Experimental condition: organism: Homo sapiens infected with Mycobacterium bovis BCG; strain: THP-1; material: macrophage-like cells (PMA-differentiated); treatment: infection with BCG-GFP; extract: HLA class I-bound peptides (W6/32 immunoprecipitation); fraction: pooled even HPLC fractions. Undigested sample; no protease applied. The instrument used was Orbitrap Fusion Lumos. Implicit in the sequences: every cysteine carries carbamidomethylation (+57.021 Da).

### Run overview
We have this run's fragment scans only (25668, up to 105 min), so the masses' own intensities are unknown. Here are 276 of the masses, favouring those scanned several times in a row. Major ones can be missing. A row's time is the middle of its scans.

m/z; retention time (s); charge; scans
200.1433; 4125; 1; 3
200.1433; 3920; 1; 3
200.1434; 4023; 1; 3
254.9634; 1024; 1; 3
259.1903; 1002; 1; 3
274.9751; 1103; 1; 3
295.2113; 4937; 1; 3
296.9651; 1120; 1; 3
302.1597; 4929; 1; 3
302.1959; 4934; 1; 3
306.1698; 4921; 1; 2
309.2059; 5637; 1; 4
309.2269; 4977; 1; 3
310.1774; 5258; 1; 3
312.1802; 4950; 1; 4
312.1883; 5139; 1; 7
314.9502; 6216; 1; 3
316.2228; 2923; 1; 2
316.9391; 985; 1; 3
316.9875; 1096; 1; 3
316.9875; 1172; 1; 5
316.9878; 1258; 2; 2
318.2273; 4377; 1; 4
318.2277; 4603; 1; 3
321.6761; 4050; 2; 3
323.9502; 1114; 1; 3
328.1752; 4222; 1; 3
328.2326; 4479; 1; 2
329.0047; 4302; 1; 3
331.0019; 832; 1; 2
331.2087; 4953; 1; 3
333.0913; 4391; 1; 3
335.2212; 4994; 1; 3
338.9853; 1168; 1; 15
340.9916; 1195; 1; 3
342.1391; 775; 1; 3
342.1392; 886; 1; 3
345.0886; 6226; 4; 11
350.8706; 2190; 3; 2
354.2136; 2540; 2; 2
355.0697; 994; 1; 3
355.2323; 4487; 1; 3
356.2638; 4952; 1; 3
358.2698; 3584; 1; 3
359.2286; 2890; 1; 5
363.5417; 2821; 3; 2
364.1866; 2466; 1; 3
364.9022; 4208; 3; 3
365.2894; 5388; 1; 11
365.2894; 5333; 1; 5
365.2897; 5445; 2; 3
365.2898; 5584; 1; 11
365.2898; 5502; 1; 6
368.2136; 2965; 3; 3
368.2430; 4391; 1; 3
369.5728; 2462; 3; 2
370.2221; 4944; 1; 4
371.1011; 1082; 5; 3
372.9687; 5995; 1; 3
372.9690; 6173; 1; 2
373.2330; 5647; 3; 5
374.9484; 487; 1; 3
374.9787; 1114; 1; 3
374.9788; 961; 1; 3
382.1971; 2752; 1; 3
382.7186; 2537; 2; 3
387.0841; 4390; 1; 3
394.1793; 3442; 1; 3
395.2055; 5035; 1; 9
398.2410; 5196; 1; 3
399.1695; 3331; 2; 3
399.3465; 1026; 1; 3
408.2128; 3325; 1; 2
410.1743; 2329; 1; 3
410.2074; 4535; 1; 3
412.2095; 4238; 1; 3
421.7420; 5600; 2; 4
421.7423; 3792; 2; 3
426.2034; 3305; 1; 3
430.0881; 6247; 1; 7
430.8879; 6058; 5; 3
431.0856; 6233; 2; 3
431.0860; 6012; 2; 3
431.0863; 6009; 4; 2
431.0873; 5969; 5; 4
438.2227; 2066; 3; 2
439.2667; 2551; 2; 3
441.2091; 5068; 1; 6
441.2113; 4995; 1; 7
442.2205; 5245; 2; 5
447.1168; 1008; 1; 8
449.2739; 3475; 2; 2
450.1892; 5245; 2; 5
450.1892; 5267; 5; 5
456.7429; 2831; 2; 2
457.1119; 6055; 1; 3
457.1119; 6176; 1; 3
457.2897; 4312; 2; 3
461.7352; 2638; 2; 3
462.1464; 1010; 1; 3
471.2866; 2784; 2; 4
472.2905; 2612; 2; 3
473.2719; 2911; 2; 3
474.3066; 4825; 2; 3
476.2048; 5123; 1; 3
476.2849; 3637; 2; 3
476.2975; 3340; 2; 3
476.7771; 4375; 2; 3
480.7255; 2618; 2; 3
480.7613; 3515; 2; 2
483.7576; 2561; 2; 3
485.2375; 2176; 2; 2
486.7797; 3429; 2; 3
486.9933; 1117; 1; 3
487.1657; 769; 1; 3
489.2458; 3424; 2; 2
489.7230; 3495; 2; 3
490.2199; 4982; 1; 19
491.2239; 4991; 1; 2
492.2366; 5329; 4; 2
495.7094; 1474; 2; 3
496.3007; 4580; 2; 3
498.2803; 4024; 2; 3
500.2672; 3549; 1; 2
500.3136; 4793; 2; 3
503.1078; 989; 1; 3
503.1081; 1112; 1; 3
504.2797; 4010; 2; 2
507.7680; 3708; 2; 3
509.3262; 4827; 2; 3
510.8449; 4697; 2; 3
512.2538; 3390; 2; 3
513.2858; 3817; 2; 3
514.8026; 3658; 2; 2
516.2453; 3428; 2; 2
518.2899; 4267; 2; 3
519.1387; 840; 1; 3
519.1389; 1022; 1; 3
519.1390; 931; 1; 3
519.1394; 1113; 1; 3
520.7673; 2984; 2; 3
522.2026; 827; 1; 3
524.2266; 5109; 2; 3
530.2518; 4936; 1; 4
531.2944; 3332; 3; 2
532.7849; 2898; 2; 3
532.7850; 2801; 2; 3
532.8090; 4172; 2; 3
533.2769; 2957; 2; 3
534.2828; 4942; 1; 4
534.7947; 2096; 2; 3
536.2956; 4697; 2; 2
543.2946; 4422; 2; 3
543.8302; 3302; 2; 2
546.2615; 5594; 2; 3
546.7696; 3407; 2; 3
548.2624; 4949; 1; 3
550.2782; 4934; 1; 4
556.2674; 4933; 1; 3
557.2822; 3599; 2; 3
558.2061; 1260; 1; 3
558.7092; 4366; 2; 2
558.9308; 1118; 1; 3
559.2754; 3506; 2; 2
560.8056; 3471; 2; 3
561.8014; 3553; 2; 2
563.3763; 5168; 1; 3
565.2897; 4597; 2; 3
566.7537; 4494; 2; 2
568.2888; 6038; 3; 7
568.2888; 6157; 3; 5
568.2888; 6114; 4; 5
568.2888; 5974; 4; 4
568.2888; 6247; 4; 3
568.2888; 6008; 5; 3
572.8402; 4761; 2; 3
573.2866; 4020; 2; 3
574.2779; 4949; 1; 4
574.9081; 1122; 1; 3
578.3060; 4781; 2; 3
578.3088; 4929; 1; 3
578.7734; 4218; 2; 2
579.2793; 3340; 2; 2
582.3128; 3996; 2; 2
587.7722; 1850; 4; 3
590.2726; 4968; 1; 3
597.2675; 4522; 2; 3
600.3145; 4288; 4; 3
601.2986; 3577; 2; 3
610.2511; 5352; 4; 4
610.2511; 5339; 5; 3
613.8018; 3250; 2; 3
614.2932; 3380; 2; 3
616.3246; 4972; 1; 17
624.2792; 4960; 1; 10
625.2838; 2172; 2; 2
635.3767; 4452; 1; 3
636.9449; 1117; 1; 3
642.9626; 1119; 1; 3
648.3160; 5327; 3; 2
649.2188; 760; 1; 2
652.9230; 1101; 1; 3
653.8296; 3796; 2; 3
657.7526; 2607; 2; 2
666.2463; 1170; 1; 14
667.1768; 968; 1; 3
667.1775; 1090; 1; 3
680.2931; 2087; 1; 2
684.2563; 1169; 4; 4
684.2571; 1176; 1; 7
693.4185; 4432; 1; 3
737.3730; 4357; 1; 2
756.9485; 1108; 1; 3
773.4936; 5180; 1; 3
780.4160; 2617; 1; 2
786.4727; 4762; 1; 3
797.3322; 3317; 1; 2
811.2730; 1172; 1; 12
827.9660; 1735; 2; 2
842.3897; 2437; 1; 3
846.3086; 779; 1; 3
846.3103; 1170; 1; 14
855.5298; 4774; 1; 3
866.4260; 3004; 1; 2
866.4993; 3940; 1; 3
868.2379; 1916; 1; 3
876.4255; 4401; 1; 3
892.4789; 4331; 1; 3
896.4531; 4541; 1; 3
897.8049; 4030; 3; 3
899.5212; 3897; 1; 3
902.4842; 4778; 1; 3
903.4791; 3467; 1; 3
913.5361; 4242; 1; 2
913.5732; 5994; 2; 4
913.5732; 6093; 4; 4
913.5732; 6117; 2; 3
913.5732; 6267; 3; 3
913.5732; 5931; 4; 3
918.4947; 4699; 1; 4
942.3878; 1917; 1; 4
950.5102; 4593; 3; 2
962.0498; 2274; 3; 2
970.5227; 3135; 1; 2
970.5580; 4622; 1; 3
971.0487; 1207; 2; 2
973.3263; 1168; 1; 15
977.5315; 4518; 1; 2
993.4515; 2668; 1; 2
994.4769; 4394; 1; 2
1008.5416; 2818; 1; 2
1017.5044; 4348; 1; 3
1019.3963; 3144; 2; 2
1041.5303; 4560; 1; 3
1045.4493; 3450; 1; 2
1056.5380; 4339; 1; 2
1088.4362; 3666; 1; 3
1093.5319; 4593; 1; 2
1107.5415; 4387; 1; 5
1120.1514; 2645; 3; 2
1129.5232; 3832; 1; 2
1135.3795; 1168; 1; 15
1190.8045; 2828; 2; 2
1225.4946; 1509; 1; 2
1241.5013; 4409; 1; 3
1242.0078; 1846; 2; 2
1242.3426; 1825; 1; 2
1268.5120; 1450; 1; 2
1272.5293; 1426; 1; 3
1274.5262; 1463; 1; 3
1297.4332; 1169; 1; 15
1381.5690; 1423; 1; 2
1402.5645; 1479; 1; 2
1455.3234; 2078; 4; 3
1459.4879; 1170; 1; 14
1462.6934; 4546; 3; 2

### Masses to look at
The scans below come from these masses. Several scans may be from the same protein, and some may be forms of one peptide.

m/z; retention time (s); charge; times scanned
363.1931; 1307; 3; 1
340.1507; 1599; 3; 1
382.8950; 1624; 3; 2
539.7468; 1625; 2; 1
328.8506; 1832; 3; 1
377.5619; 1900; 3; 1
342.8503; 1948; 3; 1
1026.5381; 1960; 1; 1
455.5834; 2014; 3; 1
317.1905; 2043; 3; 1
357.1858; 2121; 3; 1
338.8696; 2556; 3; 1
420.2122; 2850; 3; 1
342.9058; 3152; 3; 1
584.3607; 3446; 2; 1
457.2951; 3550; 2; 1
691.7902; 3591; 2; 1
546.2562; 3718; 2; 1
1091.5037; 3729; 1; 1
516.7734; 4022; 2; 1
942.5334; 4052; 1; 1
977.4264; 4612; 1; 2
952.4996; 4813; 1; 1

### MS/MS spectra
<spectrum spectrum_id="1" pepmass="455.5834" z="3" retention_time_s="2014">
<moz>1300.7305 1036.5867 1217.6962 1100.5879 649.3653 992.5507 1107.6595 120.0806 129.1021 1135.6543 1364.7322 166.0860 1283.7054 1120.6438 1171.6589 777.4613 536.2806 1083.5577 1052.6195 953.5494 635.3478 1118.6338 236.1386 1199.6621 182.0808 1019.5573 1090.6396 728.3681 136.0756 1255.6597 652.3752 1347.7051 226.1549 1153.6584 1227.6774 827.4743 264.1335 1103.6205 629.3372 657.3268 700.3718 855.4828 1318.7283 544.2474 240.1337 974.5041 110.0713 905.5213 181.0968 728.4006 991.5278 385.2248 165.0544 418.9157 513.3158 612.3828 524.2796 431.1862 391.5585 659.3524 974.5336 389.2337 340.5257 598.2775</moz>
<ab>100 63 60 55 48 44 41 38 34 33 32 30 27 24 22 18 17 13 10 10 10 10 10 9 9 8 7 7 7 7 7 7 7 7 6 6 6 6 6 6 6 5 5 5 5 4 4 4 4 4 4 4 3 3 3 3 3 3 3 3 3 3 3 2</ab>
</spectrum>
Peak labels: 1036.59 is b9-CH4SO, 1217.70 is y10, 1100.59 is b9, 649.37 is y5, 992.55 is y8, 120.08 is immonium F, 1135.65 is b10-CH4SO, 1364.73 is parent, 166.09 is y1, 1120.64 is y9, 1171.66 is a10, 777.46 is y6, 536.28 is y4, 1083.56 is b9-NH3, 1199.66 is b10, 652.38 is b6-CH4SO, 1103.62 is y9-NH3, 905.52 is y7, 181.10 is b2-CH4SO, 513.32 is internal-KLRD, 524.28 is b5-CH4SO, 974.53 is y8-H2O, 389.23 is y6²⁺
Proposed sequence: M(ox)PKSQKLRDVF (99%)
Source protein: 1-phosphatidylinositol 4,5-bisphosphate phosphodiesterase beta-2 (PLCB2, Q00722, Homo sapiens)

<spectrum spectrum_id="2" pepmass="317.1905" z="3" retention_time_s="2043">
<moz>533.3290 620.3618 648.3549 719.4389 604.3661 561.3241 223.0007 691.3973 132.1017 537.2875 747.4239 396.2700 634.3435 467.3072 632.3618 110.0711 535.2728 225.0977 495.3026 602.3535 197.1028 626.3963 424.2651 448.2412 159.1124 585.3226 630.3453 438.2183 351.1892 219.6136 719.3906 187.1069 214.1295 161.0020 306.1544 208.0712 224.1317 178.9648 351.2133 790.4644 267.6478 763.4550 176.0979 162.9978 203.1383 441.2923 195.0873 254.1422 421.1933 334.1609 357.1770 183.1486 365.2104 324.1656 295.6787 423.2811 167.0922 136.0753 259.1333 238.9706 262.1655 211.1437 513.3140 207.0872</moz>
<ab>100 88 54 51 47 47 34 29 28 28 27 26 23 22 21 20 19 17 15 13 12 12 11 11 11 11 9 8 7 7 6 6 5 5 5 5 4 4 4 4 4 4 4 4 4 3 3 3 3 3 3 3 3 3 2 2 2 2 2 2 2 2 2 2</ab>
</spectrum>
Peak labels: 132.10 is y1, 537.29 is b5, 747.42 is b7, 634.34 is b6, 110.07 is immonium H, 626.40 is y6, 159.11 is a2, 187.11 is b2, 306.15 is b3-H2O, 763.46 is y7, 203.14 is y2, 365.21 is b7-H2O²⁺, 324.17 is b3
Proposed sequence: VSHGRPLAL (99%)
Source protein: Peroxisomal acyl-coenzyme A oxidase 3 (ACOX3, O15254, Homo sapiens)

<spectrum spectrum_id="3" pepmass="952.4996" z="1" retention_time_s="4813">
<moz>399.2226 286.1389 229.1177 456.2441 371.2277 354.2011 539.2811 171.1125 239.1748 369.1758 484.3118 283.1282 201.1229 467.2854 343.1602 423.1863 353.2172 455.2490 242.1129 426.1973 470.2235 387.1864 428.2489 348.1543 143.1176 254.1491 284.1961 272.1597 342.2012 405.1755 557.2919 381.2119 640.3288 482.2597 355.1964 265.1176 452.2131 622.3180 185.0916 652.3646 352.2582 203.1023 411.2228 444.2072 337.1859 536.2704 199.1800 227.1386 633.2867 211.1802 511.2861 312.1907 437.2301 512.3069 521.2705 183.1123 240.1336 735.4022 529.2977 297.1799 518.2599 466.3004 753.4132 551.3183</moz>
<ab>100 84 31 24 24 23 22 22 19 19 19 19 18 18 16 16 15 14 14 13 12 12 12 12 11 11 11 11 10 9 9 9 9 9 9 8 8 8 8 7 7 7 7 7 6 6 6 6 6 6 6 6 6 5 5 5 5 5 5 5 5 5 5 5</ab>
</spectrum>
Peak labels: 399.22 is b4, 286.14 is internal-GID, 371.23 is a4, 171.11 is b2, 484.31 is a5, 283.13 is y2, 423.19 is y4-H2O, 387.19 is internal-DLGT, 143.12 is a2, 254.15 is internal-LGT-H2O, 284.20 is b3, 272.16 is internal-LGT, 342.20 is internal-IDL, 381.21 is b4-H2O, 265.12 is y2-H2O, 652.36 is b7-H2O, 536.27 is y5-H2O, 512.31 is b5, 753.41 is b8-H2O, 551.32 is b6-H2O
Proposed sequence: IGIDLGTTY (95%)
Source protein: Heat shock-related 70 kDa protein 2 (HSPA2, P54652, Homo sapiens) (or a close relative)

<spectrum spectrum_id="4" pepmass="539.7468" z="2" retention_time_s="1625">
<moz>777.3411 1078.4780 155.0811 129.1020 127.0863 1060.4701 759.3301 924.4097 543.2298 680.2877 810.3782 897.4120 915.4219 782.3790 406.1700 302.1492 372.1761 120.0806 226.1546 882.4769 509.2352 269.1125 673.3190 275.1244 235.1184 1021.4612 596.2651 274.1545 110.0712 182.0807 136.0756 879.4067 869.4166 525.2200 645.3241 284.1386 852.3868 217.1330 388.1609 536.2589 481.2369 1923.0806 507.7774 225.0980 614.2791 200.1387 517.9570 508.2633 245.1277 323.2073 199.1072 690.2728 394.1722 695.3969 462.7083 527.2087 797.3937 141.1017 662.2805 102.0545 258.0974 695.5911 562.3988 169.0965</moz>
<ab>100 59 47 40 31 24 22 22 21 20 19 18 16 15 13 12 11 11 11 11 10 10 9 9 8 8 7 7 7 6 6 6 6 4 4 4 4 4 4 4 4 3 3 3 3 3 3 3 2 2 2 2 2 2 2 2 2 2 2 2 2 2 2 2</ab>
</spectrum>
Peak labels: 777.34 is y6, 1078.48 is parent, 155.08 is b2, 127.09 is a2, 759.33 is y6-H2O, 924.41 is y7, 543.23 is y4, 680.29 is y5, 810.38 is b7, 897.41 is b8, 782.38 is a7, 406.17 is y3, 302.15 is b3, 372.18 is internal-PHH, 120.08 is immonium F, 509.24 is internal-PHHH, 269.11 is y2, 673.32 is b6, 275.12 is internal-HH, 235.12 is internal-PH, 1021.46 is y8, 596.27 is internal-PHHHS, 274.15 is a3, 110.07 is immonium H, 182.08 is y1, 136.08 is immonium Y, 879.41 is b8-H2O, 869.42 is a8, 525.22 is y4-H2O, 645.32 is a6, 284.14 is b3-H2O, 217.13 is internal-PF-CO, 388.16 is y3-H2O, 536.26 is b5, 225.10 is internal-HS, 508.26 is a5, 245.13 is internal-PF, 462.71 is y7²⁺, 662.28 is y5-H2O
Proposed sequence: GPFPHHHSY (99%)
Source protein: Insulin-like growth factor 2 mRNA-binding protein 2 (IGF2BP2, Q9Y6M1, Homo sapiens)

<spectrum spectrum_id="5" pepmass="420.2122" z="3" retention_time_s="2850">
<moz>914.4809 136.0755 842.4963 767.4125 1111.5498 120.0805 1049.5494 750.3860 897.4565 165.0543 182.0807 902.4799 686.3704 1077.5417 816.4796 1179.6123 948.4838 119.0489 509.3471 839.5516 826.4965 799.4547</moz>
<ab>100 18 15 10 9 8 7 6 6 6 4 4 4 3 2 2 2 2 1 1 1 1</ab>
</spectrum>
Peak labels: 914.48 is b7, 136.08 is immonium Y, 767.41 is internal-PRERLD, 1111.55 is y8, 120.08 is immonium F, 1049.55 is a8, 897.46 is b7-NH3, 182.08 is y1, 686.37 is b5, 1077.54 is b8, 799.45 is b6
Proposed sequence: FPRERLDYY (99%)
Source protein: Ankyrin repeat and MYND domain-containing protein 2 (ANKMY2, Q8IV38, Homo sapiens)

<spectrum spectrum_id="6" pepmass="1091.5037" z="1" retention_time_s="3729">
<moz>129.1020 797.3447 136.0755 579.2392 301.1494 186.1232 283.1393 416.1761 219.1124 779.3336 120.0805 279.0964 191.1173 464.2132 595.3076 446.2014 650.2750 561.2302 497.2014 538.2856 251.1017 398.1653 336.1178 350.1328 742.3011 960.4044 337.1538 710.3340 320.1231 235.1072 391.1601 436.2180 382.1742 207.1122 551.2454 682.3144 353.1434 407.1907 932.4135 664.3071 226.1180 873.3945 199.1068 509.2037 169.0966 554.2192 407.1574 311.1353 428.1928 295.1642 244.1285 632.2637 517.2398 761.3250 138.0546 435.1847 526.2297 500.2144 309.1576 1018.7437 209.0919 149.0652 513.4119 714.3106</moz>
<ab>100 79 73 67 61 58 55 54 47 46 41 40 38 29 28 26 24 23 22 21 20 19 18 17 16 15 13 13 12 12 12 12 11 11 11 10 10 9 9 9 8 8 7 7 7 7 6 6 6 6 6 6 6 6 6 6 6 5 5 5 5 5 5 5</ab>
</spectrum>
Peak labels: 797.34 is b7, 136.08 is immonium Y, 301.15 is internal-DGK, 416.18 is internal-DGKD, 219.11 is b2, 779.33 is b7-H2O, 120.08 is immonium F, 191.12 is a2, 464.21 is internal-YDGK, 595.31 is y5, 497.20 is b4, 538.29 is y4, 336.12 is internal-YDG, 350.13 is internal-AYD, 960.40 is b8, 710.33 is y6, 382.17 is b3, 682.31 is b6, 407.19 is internal-KDY, 932.41 is a8, 664.31 is b6-H2O, 873.39 is y7, 554.22 is b5, 407.16 is internal-AYDG, 295.16 is y2, 526.23 is a5
Proposed sequence: FAYDGKDYL (99%)
Source protein: HLA class I histocompatibility antigen, alpha chain E (HLA-E, P13747, Homo sapiens)

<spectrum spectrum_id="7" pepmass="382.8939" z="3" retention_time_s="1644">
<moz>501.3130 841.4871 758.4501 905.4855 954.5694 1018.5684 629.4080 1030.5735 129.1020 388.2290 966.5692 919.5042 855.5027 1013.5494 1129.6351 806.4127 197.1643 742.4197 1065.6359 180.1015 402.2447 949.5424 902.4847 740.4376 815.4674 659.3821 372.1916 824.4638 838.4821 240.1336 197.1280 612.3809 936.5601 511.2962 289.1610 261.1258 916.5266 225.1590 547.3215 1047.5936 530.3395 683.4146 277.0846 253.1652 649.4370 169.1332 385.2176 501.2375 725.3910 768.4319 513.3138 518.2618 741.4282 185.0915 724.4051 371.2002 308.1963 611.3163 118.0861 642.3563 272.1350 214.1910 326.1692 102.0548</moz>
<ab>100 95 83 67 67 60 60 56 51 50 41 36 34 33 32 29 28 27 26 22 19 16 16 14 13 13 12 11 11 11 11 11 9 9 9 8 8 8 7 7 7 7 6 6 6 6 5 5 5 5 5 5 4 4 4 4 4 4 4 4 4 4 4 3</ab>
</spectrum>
Peak labels: 501.31 is y4, 841.49 is y7-CH4SO, 758.45 is y6, 905.49 is y7, 954.57 is y8-CH4SO, 1018.57 is y8, 629.41 is y5, 388.23 is y3, 742.42 is b6-NH3, 740.44 is y6-H2O, 372.19 is b3-NH3, 612.38 is y5-NH3, 225.16 is b2-NH3, 501.24 is b4-NH3, 518.26 is b4, 741.43 is b6-H2O, 371.20 is y3-NH3, 118.09 is y1, 214.19 is a2, 102.05 is immonium E
Proposed sequence: KIM(ox)EKIRNV (99%)
Source protein: Schlafen family member 11 (SLFN11, Q7Z7L1, Homo sapiens) (or a close relative)

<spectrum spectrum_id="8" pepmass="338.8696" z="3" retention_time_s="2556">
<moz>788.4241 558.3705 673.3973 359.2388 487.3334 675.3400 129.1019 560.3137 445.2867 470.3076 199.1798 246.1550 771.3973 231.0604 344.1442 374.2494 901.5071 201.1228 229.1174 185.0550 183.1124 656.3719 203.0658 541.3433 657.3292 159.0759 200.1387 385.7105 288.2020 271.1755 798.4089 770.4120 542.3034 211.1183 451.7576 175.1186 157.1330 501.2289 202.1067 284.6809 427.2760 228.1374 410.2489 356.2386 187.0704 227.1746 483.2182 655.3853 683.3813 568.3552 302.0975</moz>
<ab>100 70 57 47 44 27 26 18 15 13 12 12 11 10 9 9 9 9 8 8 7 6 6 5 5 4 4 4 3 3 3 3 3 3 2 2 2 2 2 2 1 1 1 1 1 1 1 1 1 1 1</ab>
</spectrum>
Peak labels: 788.42 is y7, 558.37 is y5, 673.40 is y6, 359.24 is y3, 487.33 is y4, 470.31 is y4-NH3, 199.18 is a2, 771.40 is y7-NH3, 231.06 is internal-DD, 344.14 is internal-LDD, 901.51 is y8, 201.12 is internal-LD-CO, 229.12 is internal-LD, 203.07 is internal-DD-CO, 541.34 is y5-NH3, 159.08 is internal-DA-CO, 200.14 is internal-AK, 385.71 is y7-H2O²⁺, 288.20 is y2, 271.18 is y2-NH3, 770.41 is y7-H2O, 427.28 is internal-AKAR, 356.24 is internal-KAR, 187.07 is internal-DA, 227.17 is b2, 655.39 is y6-H2O, 302.10 is internal-DDA
Proposed sequence: LLDDAKARL (99%)
Source protein: Peroxisomal coenzyme A diphosphatase NUDT7 (NUDT7, P0C024, Homo sapiens)

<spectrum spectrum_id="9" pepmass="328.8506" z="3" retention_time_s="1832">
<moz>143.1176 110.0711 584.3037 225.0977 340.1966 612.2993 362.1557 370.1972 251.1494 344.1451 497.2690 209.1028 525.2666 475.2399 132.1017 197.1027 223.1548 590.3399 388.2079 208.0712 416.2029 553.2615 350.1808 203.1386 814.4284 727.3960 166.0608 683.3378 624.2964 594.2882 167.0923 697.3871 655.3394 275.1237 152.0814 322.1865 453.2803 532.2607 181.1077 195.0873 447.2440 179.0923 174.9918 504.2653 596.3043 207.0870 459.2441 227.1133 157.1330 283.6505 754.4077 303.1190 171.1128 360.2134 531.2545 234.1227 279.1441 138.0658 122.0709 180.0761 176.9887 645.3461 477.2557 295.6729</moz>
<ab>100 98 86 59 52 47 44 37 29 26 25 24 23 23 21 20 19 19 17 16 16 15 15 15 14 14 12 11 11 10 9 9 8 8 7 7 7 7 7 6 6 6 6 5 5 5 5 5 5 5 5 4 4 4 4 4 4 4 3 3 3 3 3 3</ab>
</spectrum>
Peak labels: 143.12 is a2, 110.07 is immonium H, 340.20 is y3, 362.16 is internal-SHH, 344.15 is internal-SHH-H2O, 525.27 is internal-HHIH, 475.24 is internal-LSHH, 132.10 is y1, 590.34 is y5, 388.21 is internal-HHI, 203.14 is y2, 814.43 is y7, 727.40 is y6, 322.19 is y3-H2O, 453.28 is y4, 532.26 is b5, 504.27 is a5, 459.24 is internal-HIHA, 171.11 is b2, 645.35 is b6, 295.67 is y5²⁺
Proposed sequence: GLSHHIHAL (99%)
Source protein: ATPase family AAA domain-containing protein 2B (ATAD2B, Q9ULI0, Homo sapiens)

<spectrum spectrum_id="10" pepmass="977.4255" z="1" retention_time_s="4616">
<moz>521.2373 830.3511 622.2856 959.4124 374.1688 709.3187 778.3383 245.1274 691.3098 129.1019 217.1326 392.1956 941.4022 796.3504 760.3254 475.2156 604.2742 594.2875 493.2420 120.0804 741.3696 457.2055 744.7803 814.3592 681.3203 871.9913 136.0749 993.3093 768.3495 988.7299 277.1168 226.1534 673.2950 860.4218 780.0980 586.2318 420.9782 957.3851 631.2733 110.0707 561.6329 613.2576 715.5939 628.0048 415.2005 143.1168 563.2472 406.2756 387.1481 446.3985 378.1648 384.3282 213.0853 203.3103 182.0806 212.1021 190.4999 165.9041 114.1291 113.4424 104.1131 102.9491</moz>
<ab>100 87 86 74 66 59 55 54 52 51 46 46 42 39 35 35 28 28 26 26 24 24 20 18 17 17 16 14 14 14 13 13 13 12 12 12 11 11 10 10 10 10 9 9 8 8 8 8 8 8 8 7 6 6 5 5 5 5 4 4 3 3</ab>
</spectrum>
Peak labels: 521.24 is b4, 830.35 is y7, 622.29 is b5, 959.41 is parent-H2O, 374.17 is internal-PFE, 709.32 is b6, 778.34 is b7-H2O, 245.13 is b2, 691.31 is b6-H2O, 217.13 is a2, 392.20 is b3, 796.35 is b7, 475.22 is internal-PFET, 604.27 is b5-H2O, 594.29 is a5, 493.24 is a4, 120.08 is immonium F, 681.32 is a6, 136.07 is immonium Y, 768.35 is a7, 277.12 is internal-FE, 586.23 is y5, 378.16 is internal-FET, 182.08 is y1
Proposed sequence: FPFETSSY (99%)
Source protein: Unconventional myosin-VI (MYO6, Q9UM54, Homo sapiens)

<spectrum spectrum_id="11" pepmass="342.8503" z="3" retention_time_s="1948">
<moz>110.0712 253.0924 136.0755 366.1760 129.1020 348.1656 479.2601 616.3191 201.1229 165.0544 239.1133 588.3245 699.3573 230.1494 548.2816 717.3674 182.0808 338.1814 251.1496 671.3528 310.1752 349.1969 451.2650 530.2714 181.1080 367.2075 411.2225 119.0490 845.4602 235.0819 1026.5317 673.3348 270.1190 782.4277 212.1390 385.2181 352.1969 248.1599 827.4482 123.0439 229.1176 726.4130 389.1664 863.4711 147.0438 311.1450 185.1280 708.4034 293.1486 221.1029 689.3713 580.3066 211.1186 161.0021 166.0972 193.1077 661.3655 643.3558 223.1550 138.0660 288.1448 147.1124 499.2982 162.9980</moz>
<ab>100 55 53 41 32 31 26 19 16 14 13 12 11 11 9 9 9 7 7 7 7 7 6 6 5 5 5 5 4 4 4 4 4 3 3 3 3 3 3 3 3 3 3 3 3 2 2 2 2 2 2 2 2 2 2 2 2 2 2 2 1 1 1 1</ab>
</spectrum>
Peak labels: 110.07 is immonium H, 253.09 is b2, 136.08 is immonium Y, 366.18 is b3, 348.17 is b3-H2O, 479.26 is b4, 616.32 is b5, 201.12 is internal-DI-CO, 239.11 is internal-HT, 588.32 is a5, 699.36 is b6-H2O, 230.15 is internal-TK, 548.28 is y4, 717.37 is b6, 182.08 is y1, 338.18 is a3, 251.15 is internal-LH, 310.18 is y2, 349.20 is internal-HTK-H2O, 451.27 is a4, 530.27 is y4-H2O, 367.21 is internal-HTK, 411.22 is y3, 845.46 is b7, 235.08 is b2-H2O, 1026.53 is parent, 212.14 is internal-TK-H2O, 352.20 is internal-LHT, 827.45 is b7-H2O, 229.12 is internal-DI, 293.15 is y2-NH3, 221.10 is internal-HT-H2O, 689.37 is a6, 211.12 is internal-HT-CO, 661.37 is y5, 643.36 is y5-H2O, 223.16 is internal-LH-CO
Proposed sequence: HDILHTKY (99%)
Source protein: Piezo-type mechanosensitive ion channel component 1 (PIEZO1, Q92508, Homo sapiens)

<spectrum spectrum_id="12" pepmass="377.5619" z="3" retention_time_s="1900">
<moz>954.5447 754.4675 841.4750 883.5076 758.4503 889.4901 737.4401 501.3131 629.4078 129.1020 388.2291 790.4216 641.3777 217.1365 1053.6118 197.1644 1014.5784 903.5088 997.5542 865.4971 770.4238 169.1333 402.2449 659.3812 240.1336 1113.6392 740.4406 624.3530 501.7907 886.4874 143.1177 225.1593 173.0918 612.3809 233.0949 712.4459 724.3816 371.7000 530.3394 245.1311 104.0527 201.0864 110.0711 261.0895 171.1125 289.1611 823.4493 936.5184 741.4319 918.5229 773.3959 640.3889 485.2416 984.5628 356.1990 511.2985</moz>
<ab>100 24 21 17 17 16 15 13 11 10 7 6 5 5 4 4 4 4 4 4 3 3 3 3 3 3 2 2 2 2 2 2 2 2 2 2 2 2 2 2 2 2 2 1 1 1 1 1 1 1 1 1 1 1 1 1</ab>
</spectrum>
Against scan 7, the neutral mass is about 16.00 Da lighter. The peaks in common include that scan's y3, y4, y5 and y6. Shifted by that mass: that scan's y7 to 889.49.
Peak labels: 758.45 is y6, 889.49 is y7, 501.31 is y4, 629.41 is y5, 388.23 is y3, 740.44 is y6-H2O, 501.79 is y8²⁺, 225.16 is b2-NH3, 612.38 is y5-NH3, 104.05 is immonium M, 485.24 is b4-NH3, 984.56 is y8-H2O, 356.20 is b3-NH3
Proposed sequence: KIMEKIRNV (99%)
Source protein: Schlafen family member 11 (SLFN11, Q7Z7L1, Homo sapiens) (or a close relative)

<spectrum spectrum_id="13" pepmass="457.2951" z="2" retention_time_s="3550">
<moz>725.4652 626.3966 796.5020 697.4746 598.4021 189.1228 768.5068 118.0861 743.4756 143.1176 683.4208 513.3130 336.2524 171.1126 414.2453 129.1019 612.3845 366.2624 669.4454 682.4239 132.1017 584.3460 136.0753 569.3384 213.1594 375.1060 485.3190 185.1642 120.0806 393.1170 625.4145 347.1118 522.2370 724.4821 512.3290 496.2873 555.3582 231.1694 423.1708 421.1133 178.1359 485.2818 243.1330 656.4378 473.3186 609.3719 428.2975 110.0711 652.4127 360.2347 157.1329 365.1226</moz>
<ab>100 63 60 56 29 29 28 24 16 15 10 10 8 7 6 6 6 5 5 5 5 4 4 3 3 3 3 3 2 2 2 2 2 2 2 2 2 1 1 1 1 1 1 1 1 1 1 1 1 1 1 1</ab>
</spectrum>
Peak labels: 725.47 is b7, 626.40 is b6, 796.50 is b8, 697.47 is a7, 598.40 is a6, 189.12 is y2, 768.51 is a8, 118.09 is y1, 743.48 is y7, 143.12 is a2, 513.31 is b5, 171.11 is b2, 414.25 is b4, 213.16 is internal-VL, 485.32 is a5, 185.16 is internal-VL-CO, 496.29 is b5-NH3, 656.44 is y6, 609.37 is b6-NH3
Proposed sequence: GLSRVLVAV (99%)
Source protein: Interleukin-11 receptor subunit alpha (IL11RA, Q14626, Homo sapiens)

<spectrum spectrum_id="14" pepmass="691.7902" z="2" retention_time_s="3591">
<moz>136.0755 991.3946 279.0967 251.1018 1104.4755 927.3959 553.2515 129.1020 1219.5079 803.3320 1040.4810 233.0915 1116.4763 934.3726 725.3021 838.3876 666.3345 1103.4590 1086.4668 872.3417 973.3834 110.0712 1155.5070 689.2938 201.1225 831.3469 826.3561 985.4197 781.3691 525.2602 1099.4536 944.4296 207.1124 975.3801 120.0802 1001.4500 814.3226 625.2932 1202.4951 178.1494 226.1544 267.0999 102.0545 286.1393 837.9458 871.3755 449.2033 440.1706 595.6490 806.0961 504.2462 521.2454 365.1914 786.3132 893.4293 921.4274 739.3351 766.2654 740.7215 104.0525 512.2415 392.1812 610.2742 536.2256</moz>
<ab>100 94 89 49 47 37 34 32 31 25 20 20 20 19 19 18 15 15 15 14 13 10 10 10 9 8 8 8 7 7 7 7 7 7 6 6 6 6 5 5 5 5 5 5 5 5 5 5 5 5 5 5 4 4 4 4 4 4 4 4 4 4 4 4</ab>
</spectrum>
Peak labels: 136.08 is immonium Y, 991.39 is y9, 279.10 is b2, 251.10 is a2, 1104.48 is y10, 927.40 is b8-NH3, 1219.51 is y11, 803.33 is y7, 1040.48 is y10-CH4SO, 1116.48 is b10, 934.37 is y8, 1086.47 is y10-H2O, 973.38 is y9-H2O, 110.07 is immonium H, 1155.51 is y11-CH4SO, 689.29 is y6, 831.35 is b7, 1099.45 is b10-NH3, 944.43 is b8, 1001.45 is b9, 814.32 is b7-NH3, 625.29 is y6-CH4SO, 267.10 is y2, 102.05 is y1-H2O, 286.14 is internal-DLG, 449.20 is b4, 440.17 is internal-GMNH, 365.19 is internal-NHL, 786.31 is y7-NH3, 739.34 is y7-CH4SO, 104.05 is immonium M, 392.18 is b3
Proposed sequence: YDLGMNHLGDM(ox)T (99%)
Source protein: Cathepsin S (CTSS, P25774, Homo sapiens)

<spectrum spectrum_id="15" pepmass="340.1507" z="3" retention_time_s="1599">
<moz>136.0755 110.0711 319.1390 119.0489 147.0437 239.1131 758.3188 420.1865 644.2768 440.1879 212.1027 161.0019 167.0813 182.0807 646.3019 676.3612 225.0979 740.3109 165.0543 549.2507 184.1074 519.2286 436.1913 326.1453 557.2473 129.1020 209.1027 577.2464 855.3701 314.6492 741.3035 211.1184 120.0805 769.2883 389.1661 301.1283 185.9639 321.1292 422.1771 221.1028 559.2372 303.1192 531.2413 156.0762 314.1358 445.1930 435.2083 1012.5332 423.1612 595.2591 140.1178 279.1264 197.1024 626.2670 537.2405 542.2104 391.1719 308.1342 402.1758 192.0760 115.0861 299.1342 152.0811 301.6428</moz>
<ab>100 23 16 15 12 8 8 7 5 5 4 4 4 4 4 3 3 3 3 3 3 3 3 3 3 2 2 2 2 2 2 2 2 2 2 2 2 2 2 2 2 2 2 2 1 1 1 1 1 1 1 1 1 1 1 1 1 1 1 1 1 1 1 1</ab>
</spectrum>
Peak labels: 136.08 is immonium Y, 110.07 is immonium H, 319.14 is y2, 239.11 is internal-HT, 758.32 is y6, 420.19 is y3, 644.28 is y5, 440.19 is internal-NSHT, 212.10 is internal-PN, 182.08 is y1, 225.10 is internal-SH, 740.31 is y6-H2O, 184.11 is internal-PN-CO, 436.19 is internal-PNSH, 326.15 is internal-SHT, 557.25 is y4, 855.37 is y7, 211.12 is internal-HT-CO, 301.13 is y2-H2O, 221.10 is internal-HT-H2O, 279.13 is y4²⁺, 197.10 is internal-SH-CO, 626.27 is y5-H2O, 537.24 is internal-PNSHT, 308.13 is internal-SHT-H2O, 402.18 is y3-H2O, 299.13 is internal-PNS
Proposed sequence: YPNSHTHY (99%)
Source protein: CCR4-NOT transcription complex subunit 1 (CNOT1, A5YKK6, Homo sapiens)

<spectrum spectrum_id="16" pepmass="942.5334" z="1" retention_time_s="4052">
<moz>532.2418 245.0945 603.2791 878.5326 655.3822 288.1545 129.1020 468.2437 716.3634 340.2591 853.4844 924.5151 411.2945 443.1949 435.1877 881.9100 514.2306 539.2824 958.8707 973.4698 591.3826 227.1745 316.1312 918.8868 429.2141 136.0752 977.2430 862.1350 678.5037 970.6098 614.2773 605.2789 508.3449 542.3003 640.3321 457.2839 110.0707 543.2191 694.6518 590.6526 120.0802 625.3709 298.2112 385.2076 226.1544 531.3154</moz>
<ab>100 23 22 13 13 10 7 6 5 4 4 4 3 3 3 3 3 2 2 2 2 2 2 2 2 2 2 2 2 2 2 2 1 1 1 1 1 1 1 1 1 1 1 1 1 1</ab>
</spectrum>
Peak labels: 532.24 is y5, 245.09 is internal-PM(ox), 603.28 is y6, 878.53 is parent-CH4SO, 655.38 is b6, 288.15 is y3, 468.24 is y5-CH4SO, 716.36 is y7, 340.26 is b3, 853.48 is b8, 924.52 is parent-H2O, 411.29 is b4, 443.19 is internal-PM(ox)PT, 435.19 is y4, 514.23 is y5-H2O, 539.28 is y6-CH4SO, 591.38 is b6-CH4SO, 227.17 is b2, 316.13 is internal-APM(ox), 429.21 is internal-IAPM(ox), 508.34 is b5, 298.21 is internal-LIA
Proposed sequence: LLIAPM(ox)PTA (99%)
Source protein: Ribonucleoside-diphosphate reductase large subunit (RRM1, P23921, Homo sapiens)

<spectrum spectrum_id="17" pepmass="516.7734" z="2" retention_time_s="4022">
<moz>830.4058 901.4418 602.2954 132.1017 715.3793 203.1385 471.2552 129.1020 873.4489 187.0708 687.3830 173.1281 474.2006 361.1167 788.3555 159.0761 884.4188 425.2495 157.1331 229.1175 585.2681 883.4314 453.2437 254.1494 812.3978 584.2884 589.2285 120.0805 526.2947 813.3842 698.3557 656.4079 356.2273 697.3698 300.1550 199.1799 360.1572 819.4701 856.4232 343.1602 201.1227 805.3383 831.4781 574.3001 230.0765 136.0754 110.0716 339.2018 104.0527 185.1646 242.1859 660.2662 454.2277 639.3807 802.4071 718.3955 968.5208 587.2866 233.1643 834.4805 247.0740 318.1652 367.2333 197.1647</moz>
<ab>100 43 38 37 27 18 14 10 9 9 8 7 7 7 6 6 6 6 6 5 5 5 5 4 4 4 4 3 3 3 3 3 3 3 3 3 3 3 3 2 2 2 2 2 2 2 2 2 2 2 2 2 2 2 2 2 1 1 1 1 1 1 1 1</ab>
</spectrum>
Peak labels: 830.41 is b7, 901.44 is b8, 602.30 is b5, 132.10 is y1, 715.38 is b6, 203.14 is y2, 471.26 is b4, 873.45 is a8, 187.07 is internal-DA, 687.38 is a6, 474.20 is internal-LNDM, 361.12 is internal-NDM, 159.08 is internal-DA-CO, 884.42 is b8-NH3, 229.12 is internal-ID, 585.27 is b5-NH3, 883.43 is b8-H2O, 453.24 is b4-H2O, 812.40 is b7-H2O, 584.29 is b5-H2O, 813.38 is b7-NH3, 698.36 is b6-NH3, 356.23 is b3, 697.37 is b6-H2O, 300.16 is y3-H2O, 360.16 is internal-DMI, 343.16 is internal-LND, 201.12 is internal-ID-CO, 574.30 is a5, 230.08 is internal-ND, 339.20 is b3-NH3, 104.05 is immonium M, 242.19 is b2, 454.23 is b4-NH3, 802.41 is a7, 247.07 is internal-DM, 318.17 is y3
Proposed sequence: KLNDMIDAI (99%)
Source protein: Gametogenetin-binding protein 2 (GGNBP2, Q9H3C7, Homo sapiens)

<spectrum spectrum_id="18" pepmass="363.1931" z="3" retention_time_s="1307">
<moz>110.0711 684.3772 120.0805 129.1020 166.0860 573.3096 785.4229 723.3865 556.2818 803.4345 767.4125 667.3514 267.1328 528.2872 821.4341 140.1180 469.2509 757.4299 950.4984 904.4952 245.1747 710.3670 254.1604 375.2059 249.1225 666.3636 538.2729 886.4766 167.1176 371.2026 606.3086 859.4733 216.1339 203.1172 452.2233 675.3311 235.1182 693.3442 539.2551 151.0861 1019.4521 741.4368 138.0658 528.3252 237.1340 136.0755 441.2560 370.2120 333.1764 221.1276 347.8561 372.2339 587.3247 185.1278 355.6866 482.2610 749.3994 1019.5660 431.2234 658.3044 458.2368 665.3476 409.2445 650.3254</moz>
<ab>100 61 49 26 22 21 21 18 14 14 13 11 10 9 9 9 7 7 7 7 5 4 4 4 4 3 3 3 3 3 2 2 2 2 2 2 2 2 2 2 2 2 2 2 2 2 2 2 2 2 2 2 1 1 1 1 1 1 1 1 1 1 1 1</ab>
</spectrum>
Peak labels: 110.07 is immonium H, 684.38 is internal-PRTNSK, 120.08 is immonium F, 166.09 is y1, 556.28 is internal-PRTNS, 267.13 is y2, 821.43 is b7, 469.25 is internal-PRTN, 950.50 is y8, 254.16 is internal-PR, 249.12 is y2-H2O, 606.31 is b5, 216.13 is internal-SK, 675.33 is b6-H2O, 235.12 is b2, 693.34 is b6, 482.26 is y4, 431.22 is internal-TNSK, 665.35 is a6
Proposed sequence: HPRTNSKTF (99%)
Source protein: Oxysterol-binding protein-related protein 8 (OSBPL8, Q9BZF1, Homo sapiens)

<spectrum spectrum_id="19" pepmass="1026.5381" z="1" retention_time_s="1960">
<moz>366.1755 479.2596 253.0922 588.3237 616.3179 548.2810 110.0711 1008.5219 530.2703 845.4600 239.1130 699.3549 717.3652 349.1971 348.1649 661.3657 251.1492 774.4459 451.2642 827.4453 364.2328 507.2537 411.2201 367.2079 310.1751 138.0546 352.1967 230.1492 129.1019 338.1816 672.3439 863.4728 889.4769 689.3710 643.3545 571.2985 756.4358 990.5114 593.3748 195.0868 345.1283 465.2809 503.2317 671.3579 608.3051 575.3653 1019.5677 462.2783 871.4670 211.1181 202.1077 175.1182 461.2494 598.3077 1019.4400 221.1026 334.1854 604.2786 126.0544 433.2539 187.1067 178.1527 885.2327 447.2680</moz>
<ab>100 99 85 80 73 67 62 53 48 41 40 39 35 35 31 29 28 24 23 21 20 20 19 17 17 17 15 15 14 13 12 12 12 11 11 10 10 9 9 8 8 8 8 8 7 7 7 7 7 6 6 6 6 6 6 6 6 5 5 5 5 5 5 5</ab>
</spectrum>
Same neutral mass as scan 11, in a different charge state and at about the same time. Shared peaks include that scan's b4, b5, b6, b7, y2, y3, y4 and y5.
Peak labels: 366.18 is b3, 479.26 is b4, 253.09 is b2, 588.32 is a5, 616.32 is b5, 548.28 is y4, 110.07 is immonium H, 1008.52 is parent-H2O, 530.27 is y4-H2O, 845.46 is b7, 239.11 is internal-HT, 699.35 is b6-H2O, 717.37 is b6, 349.20 is internal-HTK-H2O, 661.37 is y5, 251.15 is internal-LH, 774.45 is y6, 451.26 is a4, 827.45 is b7-H2O, 364.23 is internal-ILH, 411.22 is y3, 367.21 is internal-HTK, 310.18 is y2, 352.20 is internal-LHT, 230.15 is internal-TK, 338.18 is a3, 889.48 is y7, 689.37 is a6, 643.35 is y5-H2O, 756.44 is y6-H2O, 465.28 is internal-ILHT, 871.47 is y7-H2O, 211.12 is internal-HT-CO, 461.25 is b4-H2O, 598.31 is b5-H2O, 221.10 is internal-HT-H2O, 334.19 is internal-LHT-H2O
Proposed sequence: HDILHTKY (99%)
Source protein: Piezo-type mechanosensitive ion channel component 1 (PIEZO1, Q92508, Homo sapiens)

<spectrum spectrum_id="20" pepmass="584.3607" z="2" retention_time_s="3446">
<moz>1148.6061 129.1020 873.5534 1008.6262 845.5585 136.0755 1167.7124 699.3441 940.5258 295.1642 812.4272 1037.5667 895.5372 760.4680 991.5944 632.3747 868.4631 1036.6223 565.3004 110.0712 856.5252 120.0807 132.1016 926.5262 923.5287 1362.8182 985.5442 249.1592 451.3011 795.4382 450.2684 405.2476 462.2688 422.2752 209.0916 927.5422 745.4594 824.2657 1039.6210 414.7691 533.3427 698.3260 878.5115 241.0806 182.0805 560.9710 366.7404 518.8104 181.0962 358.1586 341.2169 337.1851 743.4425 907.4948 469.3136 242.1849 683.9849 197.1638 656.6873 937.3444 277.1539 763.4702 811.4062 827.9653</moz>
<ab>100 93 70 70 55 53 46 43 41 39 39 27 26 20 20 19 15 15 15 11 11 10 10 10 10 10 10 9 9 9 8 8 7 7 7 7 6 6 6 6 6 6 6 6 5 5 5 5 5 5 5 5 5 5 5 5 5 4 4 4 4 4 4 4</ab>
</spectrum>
Peak labels: 873.55 is b7, 1008.63 is a8, 845.56 is a7, 136.08 is immonium Y, 1167.71 is parent, 295.16 is y2, 760.47 is b6, 1036.62 is b8, 856.53 is b7-NH3, 132.10 is y1, 926.53 is y7, 405.25 is b3, 1039.62 is y8, 533.34 is b4, 518.81 is b8²⁺, 341.22 is internal-NLL, 743.44 is b6-NH3, 469.31 is internal-KNLL, 242.18 is b2, 277.15 is y2-H2O, 763.47 is y6
Proposed sequence: KLYKNLLYL (99%)
Source protein: Electron transfer flavoprotein regulatory factor 1 (ETFRF1, Q6IPR1, Homo sapiens)

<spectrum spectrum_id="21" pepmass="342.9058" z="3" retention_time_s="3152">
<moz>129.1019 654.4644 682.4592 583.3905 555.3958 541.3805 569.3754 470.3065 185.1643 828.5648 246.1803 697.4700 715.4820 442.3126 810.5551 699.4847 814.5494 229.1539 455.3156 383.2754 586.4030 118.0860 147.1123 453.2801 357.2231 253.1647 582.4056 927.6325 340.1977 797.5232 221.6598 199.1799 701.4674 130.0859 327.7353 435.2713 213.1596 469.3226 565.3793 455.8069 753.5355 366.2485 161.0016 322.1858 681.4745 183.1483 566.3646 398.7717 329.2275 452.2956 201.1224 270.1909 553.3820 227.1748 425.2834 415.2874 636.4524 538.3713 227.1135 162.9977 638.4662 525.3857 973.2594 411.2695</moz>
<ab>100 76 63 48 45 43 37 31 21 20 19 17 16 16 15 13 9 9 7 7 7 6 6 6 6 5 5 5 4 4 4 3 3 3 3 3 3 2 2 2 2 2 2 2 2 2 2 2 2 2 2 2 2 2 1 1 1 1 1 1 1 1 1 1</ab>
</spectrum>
Peak labels: 654.46 is a6, 682.46 is b6, 583.39 is b5, 555.40 is a5, 470.31 is b4, 442.31 is a4, 810.56 is b7, 455.32 is b8²⁺, 383.28 is b3, 118.09 is y1, 453.28 is b4-NH3, 357.22 is internal-LRS, 199.18 is a2, 565.38 is b5-H2O, 366.25 is b3-NH3, 566.36 is b5-NH3, 452.30 is b4-H2O, 227.17 is b2
Proposed sequence: LLRSLVKVV (90%)

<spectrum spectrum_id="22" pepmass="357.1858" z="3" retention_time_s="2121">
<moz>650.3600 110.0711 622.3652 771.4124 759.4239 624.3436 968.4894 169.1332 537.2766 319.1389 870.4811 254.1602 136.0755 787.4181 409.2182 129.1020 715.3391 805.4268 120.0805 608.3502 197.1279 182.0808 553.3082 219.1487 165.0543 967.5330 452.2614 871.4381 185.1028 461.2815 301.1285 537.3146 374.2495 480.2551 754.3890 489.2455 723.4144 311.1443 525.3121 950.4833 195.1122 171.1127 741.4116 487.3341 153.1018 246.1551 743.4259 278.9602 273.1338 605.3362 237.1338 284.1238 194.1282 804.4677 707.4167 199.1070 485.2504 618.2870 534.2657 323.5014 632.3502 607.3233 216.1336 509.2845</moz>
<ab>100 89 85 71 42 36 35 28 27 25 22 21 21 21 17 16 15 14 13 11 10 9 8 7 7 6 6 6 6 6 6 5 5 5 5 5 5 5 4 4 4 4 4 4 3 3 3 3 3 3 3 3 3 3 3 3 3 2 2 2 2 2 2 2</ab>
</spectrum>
Peak labels: 650.36 is internal-PRPEGL, 110.07 is immonium H, 968.49 is y8, 537.28 is internal-PRPEG, 319.14 is y2, 136.08 is immonium Y, 715.34 is y6, 182.08 is y1, 452.26 is b4, 871.44 is y7, 301.13 is y2-H2O, 480.26 is internal-PRPE, 489.25 is y4, 950.48 is y8-H2O, 171.11 is a2, 284.12 is internal-PEG, 199.11 is b2, 618.29 is y5, 534.27 is internal-PEGLH, 323.50 is y8³⁺
Proposed sequence: TPRPEGLHY (99%)
Source protein: Microtubule-actin cross-linking factor 1, isoforms 1/2/3/4/5 (MACF1, Q9UPN3, Homo sapiens)
Looks chimeric with: TPVFSKARY [z=3] - 409.22 is y3, 537.31 is y4, 624.34 is y5, 771.41 is y6, 870.48 is y7, 967.53 is y8

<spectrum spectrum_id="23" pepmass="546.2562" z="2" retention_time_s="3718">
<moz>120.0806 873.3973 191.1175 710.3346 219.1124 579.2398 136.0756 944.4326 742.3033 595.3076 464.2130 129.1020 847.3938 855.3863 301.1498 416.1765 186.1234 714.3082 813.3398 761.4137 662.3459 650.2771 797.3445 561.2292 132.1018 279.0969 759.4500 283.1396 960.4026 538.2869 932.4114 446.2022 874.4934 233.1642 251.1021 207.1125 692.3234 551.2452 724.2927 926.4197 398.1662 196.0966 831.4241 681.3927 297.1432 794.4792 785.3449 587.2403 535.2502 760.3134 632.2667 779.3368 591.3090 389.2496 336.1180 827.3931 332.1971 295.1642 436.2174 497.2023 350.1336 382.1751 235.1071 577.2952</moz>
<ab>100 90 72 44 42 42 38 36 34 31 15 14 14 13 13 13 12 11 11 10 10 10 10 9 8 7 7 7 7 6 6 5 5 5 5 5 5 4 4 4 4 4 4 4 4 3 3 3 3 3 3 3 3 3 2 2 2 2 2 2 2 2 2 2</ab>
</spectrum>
The same neutral mass as scan 6, in a different charge state and at about the same time. Shared peaks include that scan's b4, b7, b8, y2, y4, y5, y6 and y7.
Peak labels: 120.08 is immonium F, 873.40 is y7, 191.12 is a2, 710.33 is y6, 219.11 is b2, 136.08 is immonium Y, 944.43 is y8, 595.31 is y5, 464.21 is internal-YDGK, 855.39 is y7-H2O, 301.15 is internal-DGK, 416.18 is internal-DGKD, 186.12 is internal-GK, 797.34 is b7, 132.10 is y1, 279.10 is internal-YD, 960.40 is b8, 538.29 is y4, 932.41 is a8, 251.10 is internal-YD-CO, 207.11 is internal-AY-CO, 692.32 is y6-H2O, 926.42 is y8-H2O, 779.34 is b7-H2O, 336.12 is internal-YDG, 295.16 is y2, 497.20 is b4, 350.13 is internal-AYD, 382.18 is b3, 235.11 is internal-AY, 577.30 is y5-H2O
Proposed sequence: FAYDGKDYL (99%)
Source protein: HLA class I histocompatibility antigen, alpha chain E (HLA-E, P13747, Homo sapiens)

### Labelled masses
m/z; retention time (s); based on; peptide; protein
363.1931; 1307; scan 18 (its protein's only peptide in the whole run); HPRTNSKTF; OSBPL8 (rests on one peptide)
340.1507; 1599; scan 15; YPNSHTHY; CNOT1
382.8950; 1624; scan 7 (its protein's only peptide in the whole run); KIM(ox)EKIRNV; SLFN11 (or a close relative) (rests on one peptide)
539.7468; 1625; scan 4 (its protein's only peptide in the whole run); GPFPHHHSY; IGF2BP2 (rests on one peptide)
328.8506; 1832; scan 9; GLSHHIHAL; ATAD2B
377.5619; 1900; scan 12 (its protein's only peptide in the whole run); KIMEKIRNV; SLFN11 (or a close relative) (rests on one peptide)
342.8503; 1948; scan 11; HDILHTKY; PIEZO1
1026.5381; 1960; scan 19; HDILHTKY; PIEZO1
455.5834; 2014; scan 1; M(ox)PKSQKLRDVF; PLCB2
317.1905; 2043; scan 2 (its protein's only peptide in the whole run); VSHGRPLAL; ACOX3 (rests on one peptide)
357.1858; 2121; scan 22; TPRPEGLHY; MACF1
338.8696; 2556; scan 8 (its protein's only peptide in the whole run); LLDDAKARL; NUDT7 (rests on one peptide)
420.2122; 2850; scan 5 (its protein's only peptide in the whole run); FPRERLDYY; ANKMY2 (rests on one peptide)
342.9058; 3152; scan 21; LLRSLVKVV; -
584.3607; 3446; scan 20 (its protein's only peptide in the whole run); KLYKNLLYL; ETFRF1 (rests on one peptide)
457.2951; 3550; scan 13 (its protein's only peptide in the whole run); GLSRVLVAV; IL11RA (rests on one peptide)
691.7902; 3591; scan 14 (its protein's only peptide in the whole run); YDLGMNHLGDM(ox)T; CTSS (rests on one peptide)
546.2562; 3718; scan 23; FAYDGKDYL; HLA-E
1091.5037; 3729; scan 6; FAYDGKDYL; HLA-E
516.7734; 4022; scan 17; KLNDMIDAI; GGNBP2
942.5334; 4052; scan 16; LLIAPM(ox)PTA; RRM1
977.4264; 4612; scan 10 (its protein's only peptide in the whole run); FPFETSSY; MYO6 (rests on one peptide)
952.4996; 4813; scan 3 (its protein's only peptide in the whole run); IGIDLGTTY; HSPA2 (or a close relative) (rests on one peptide)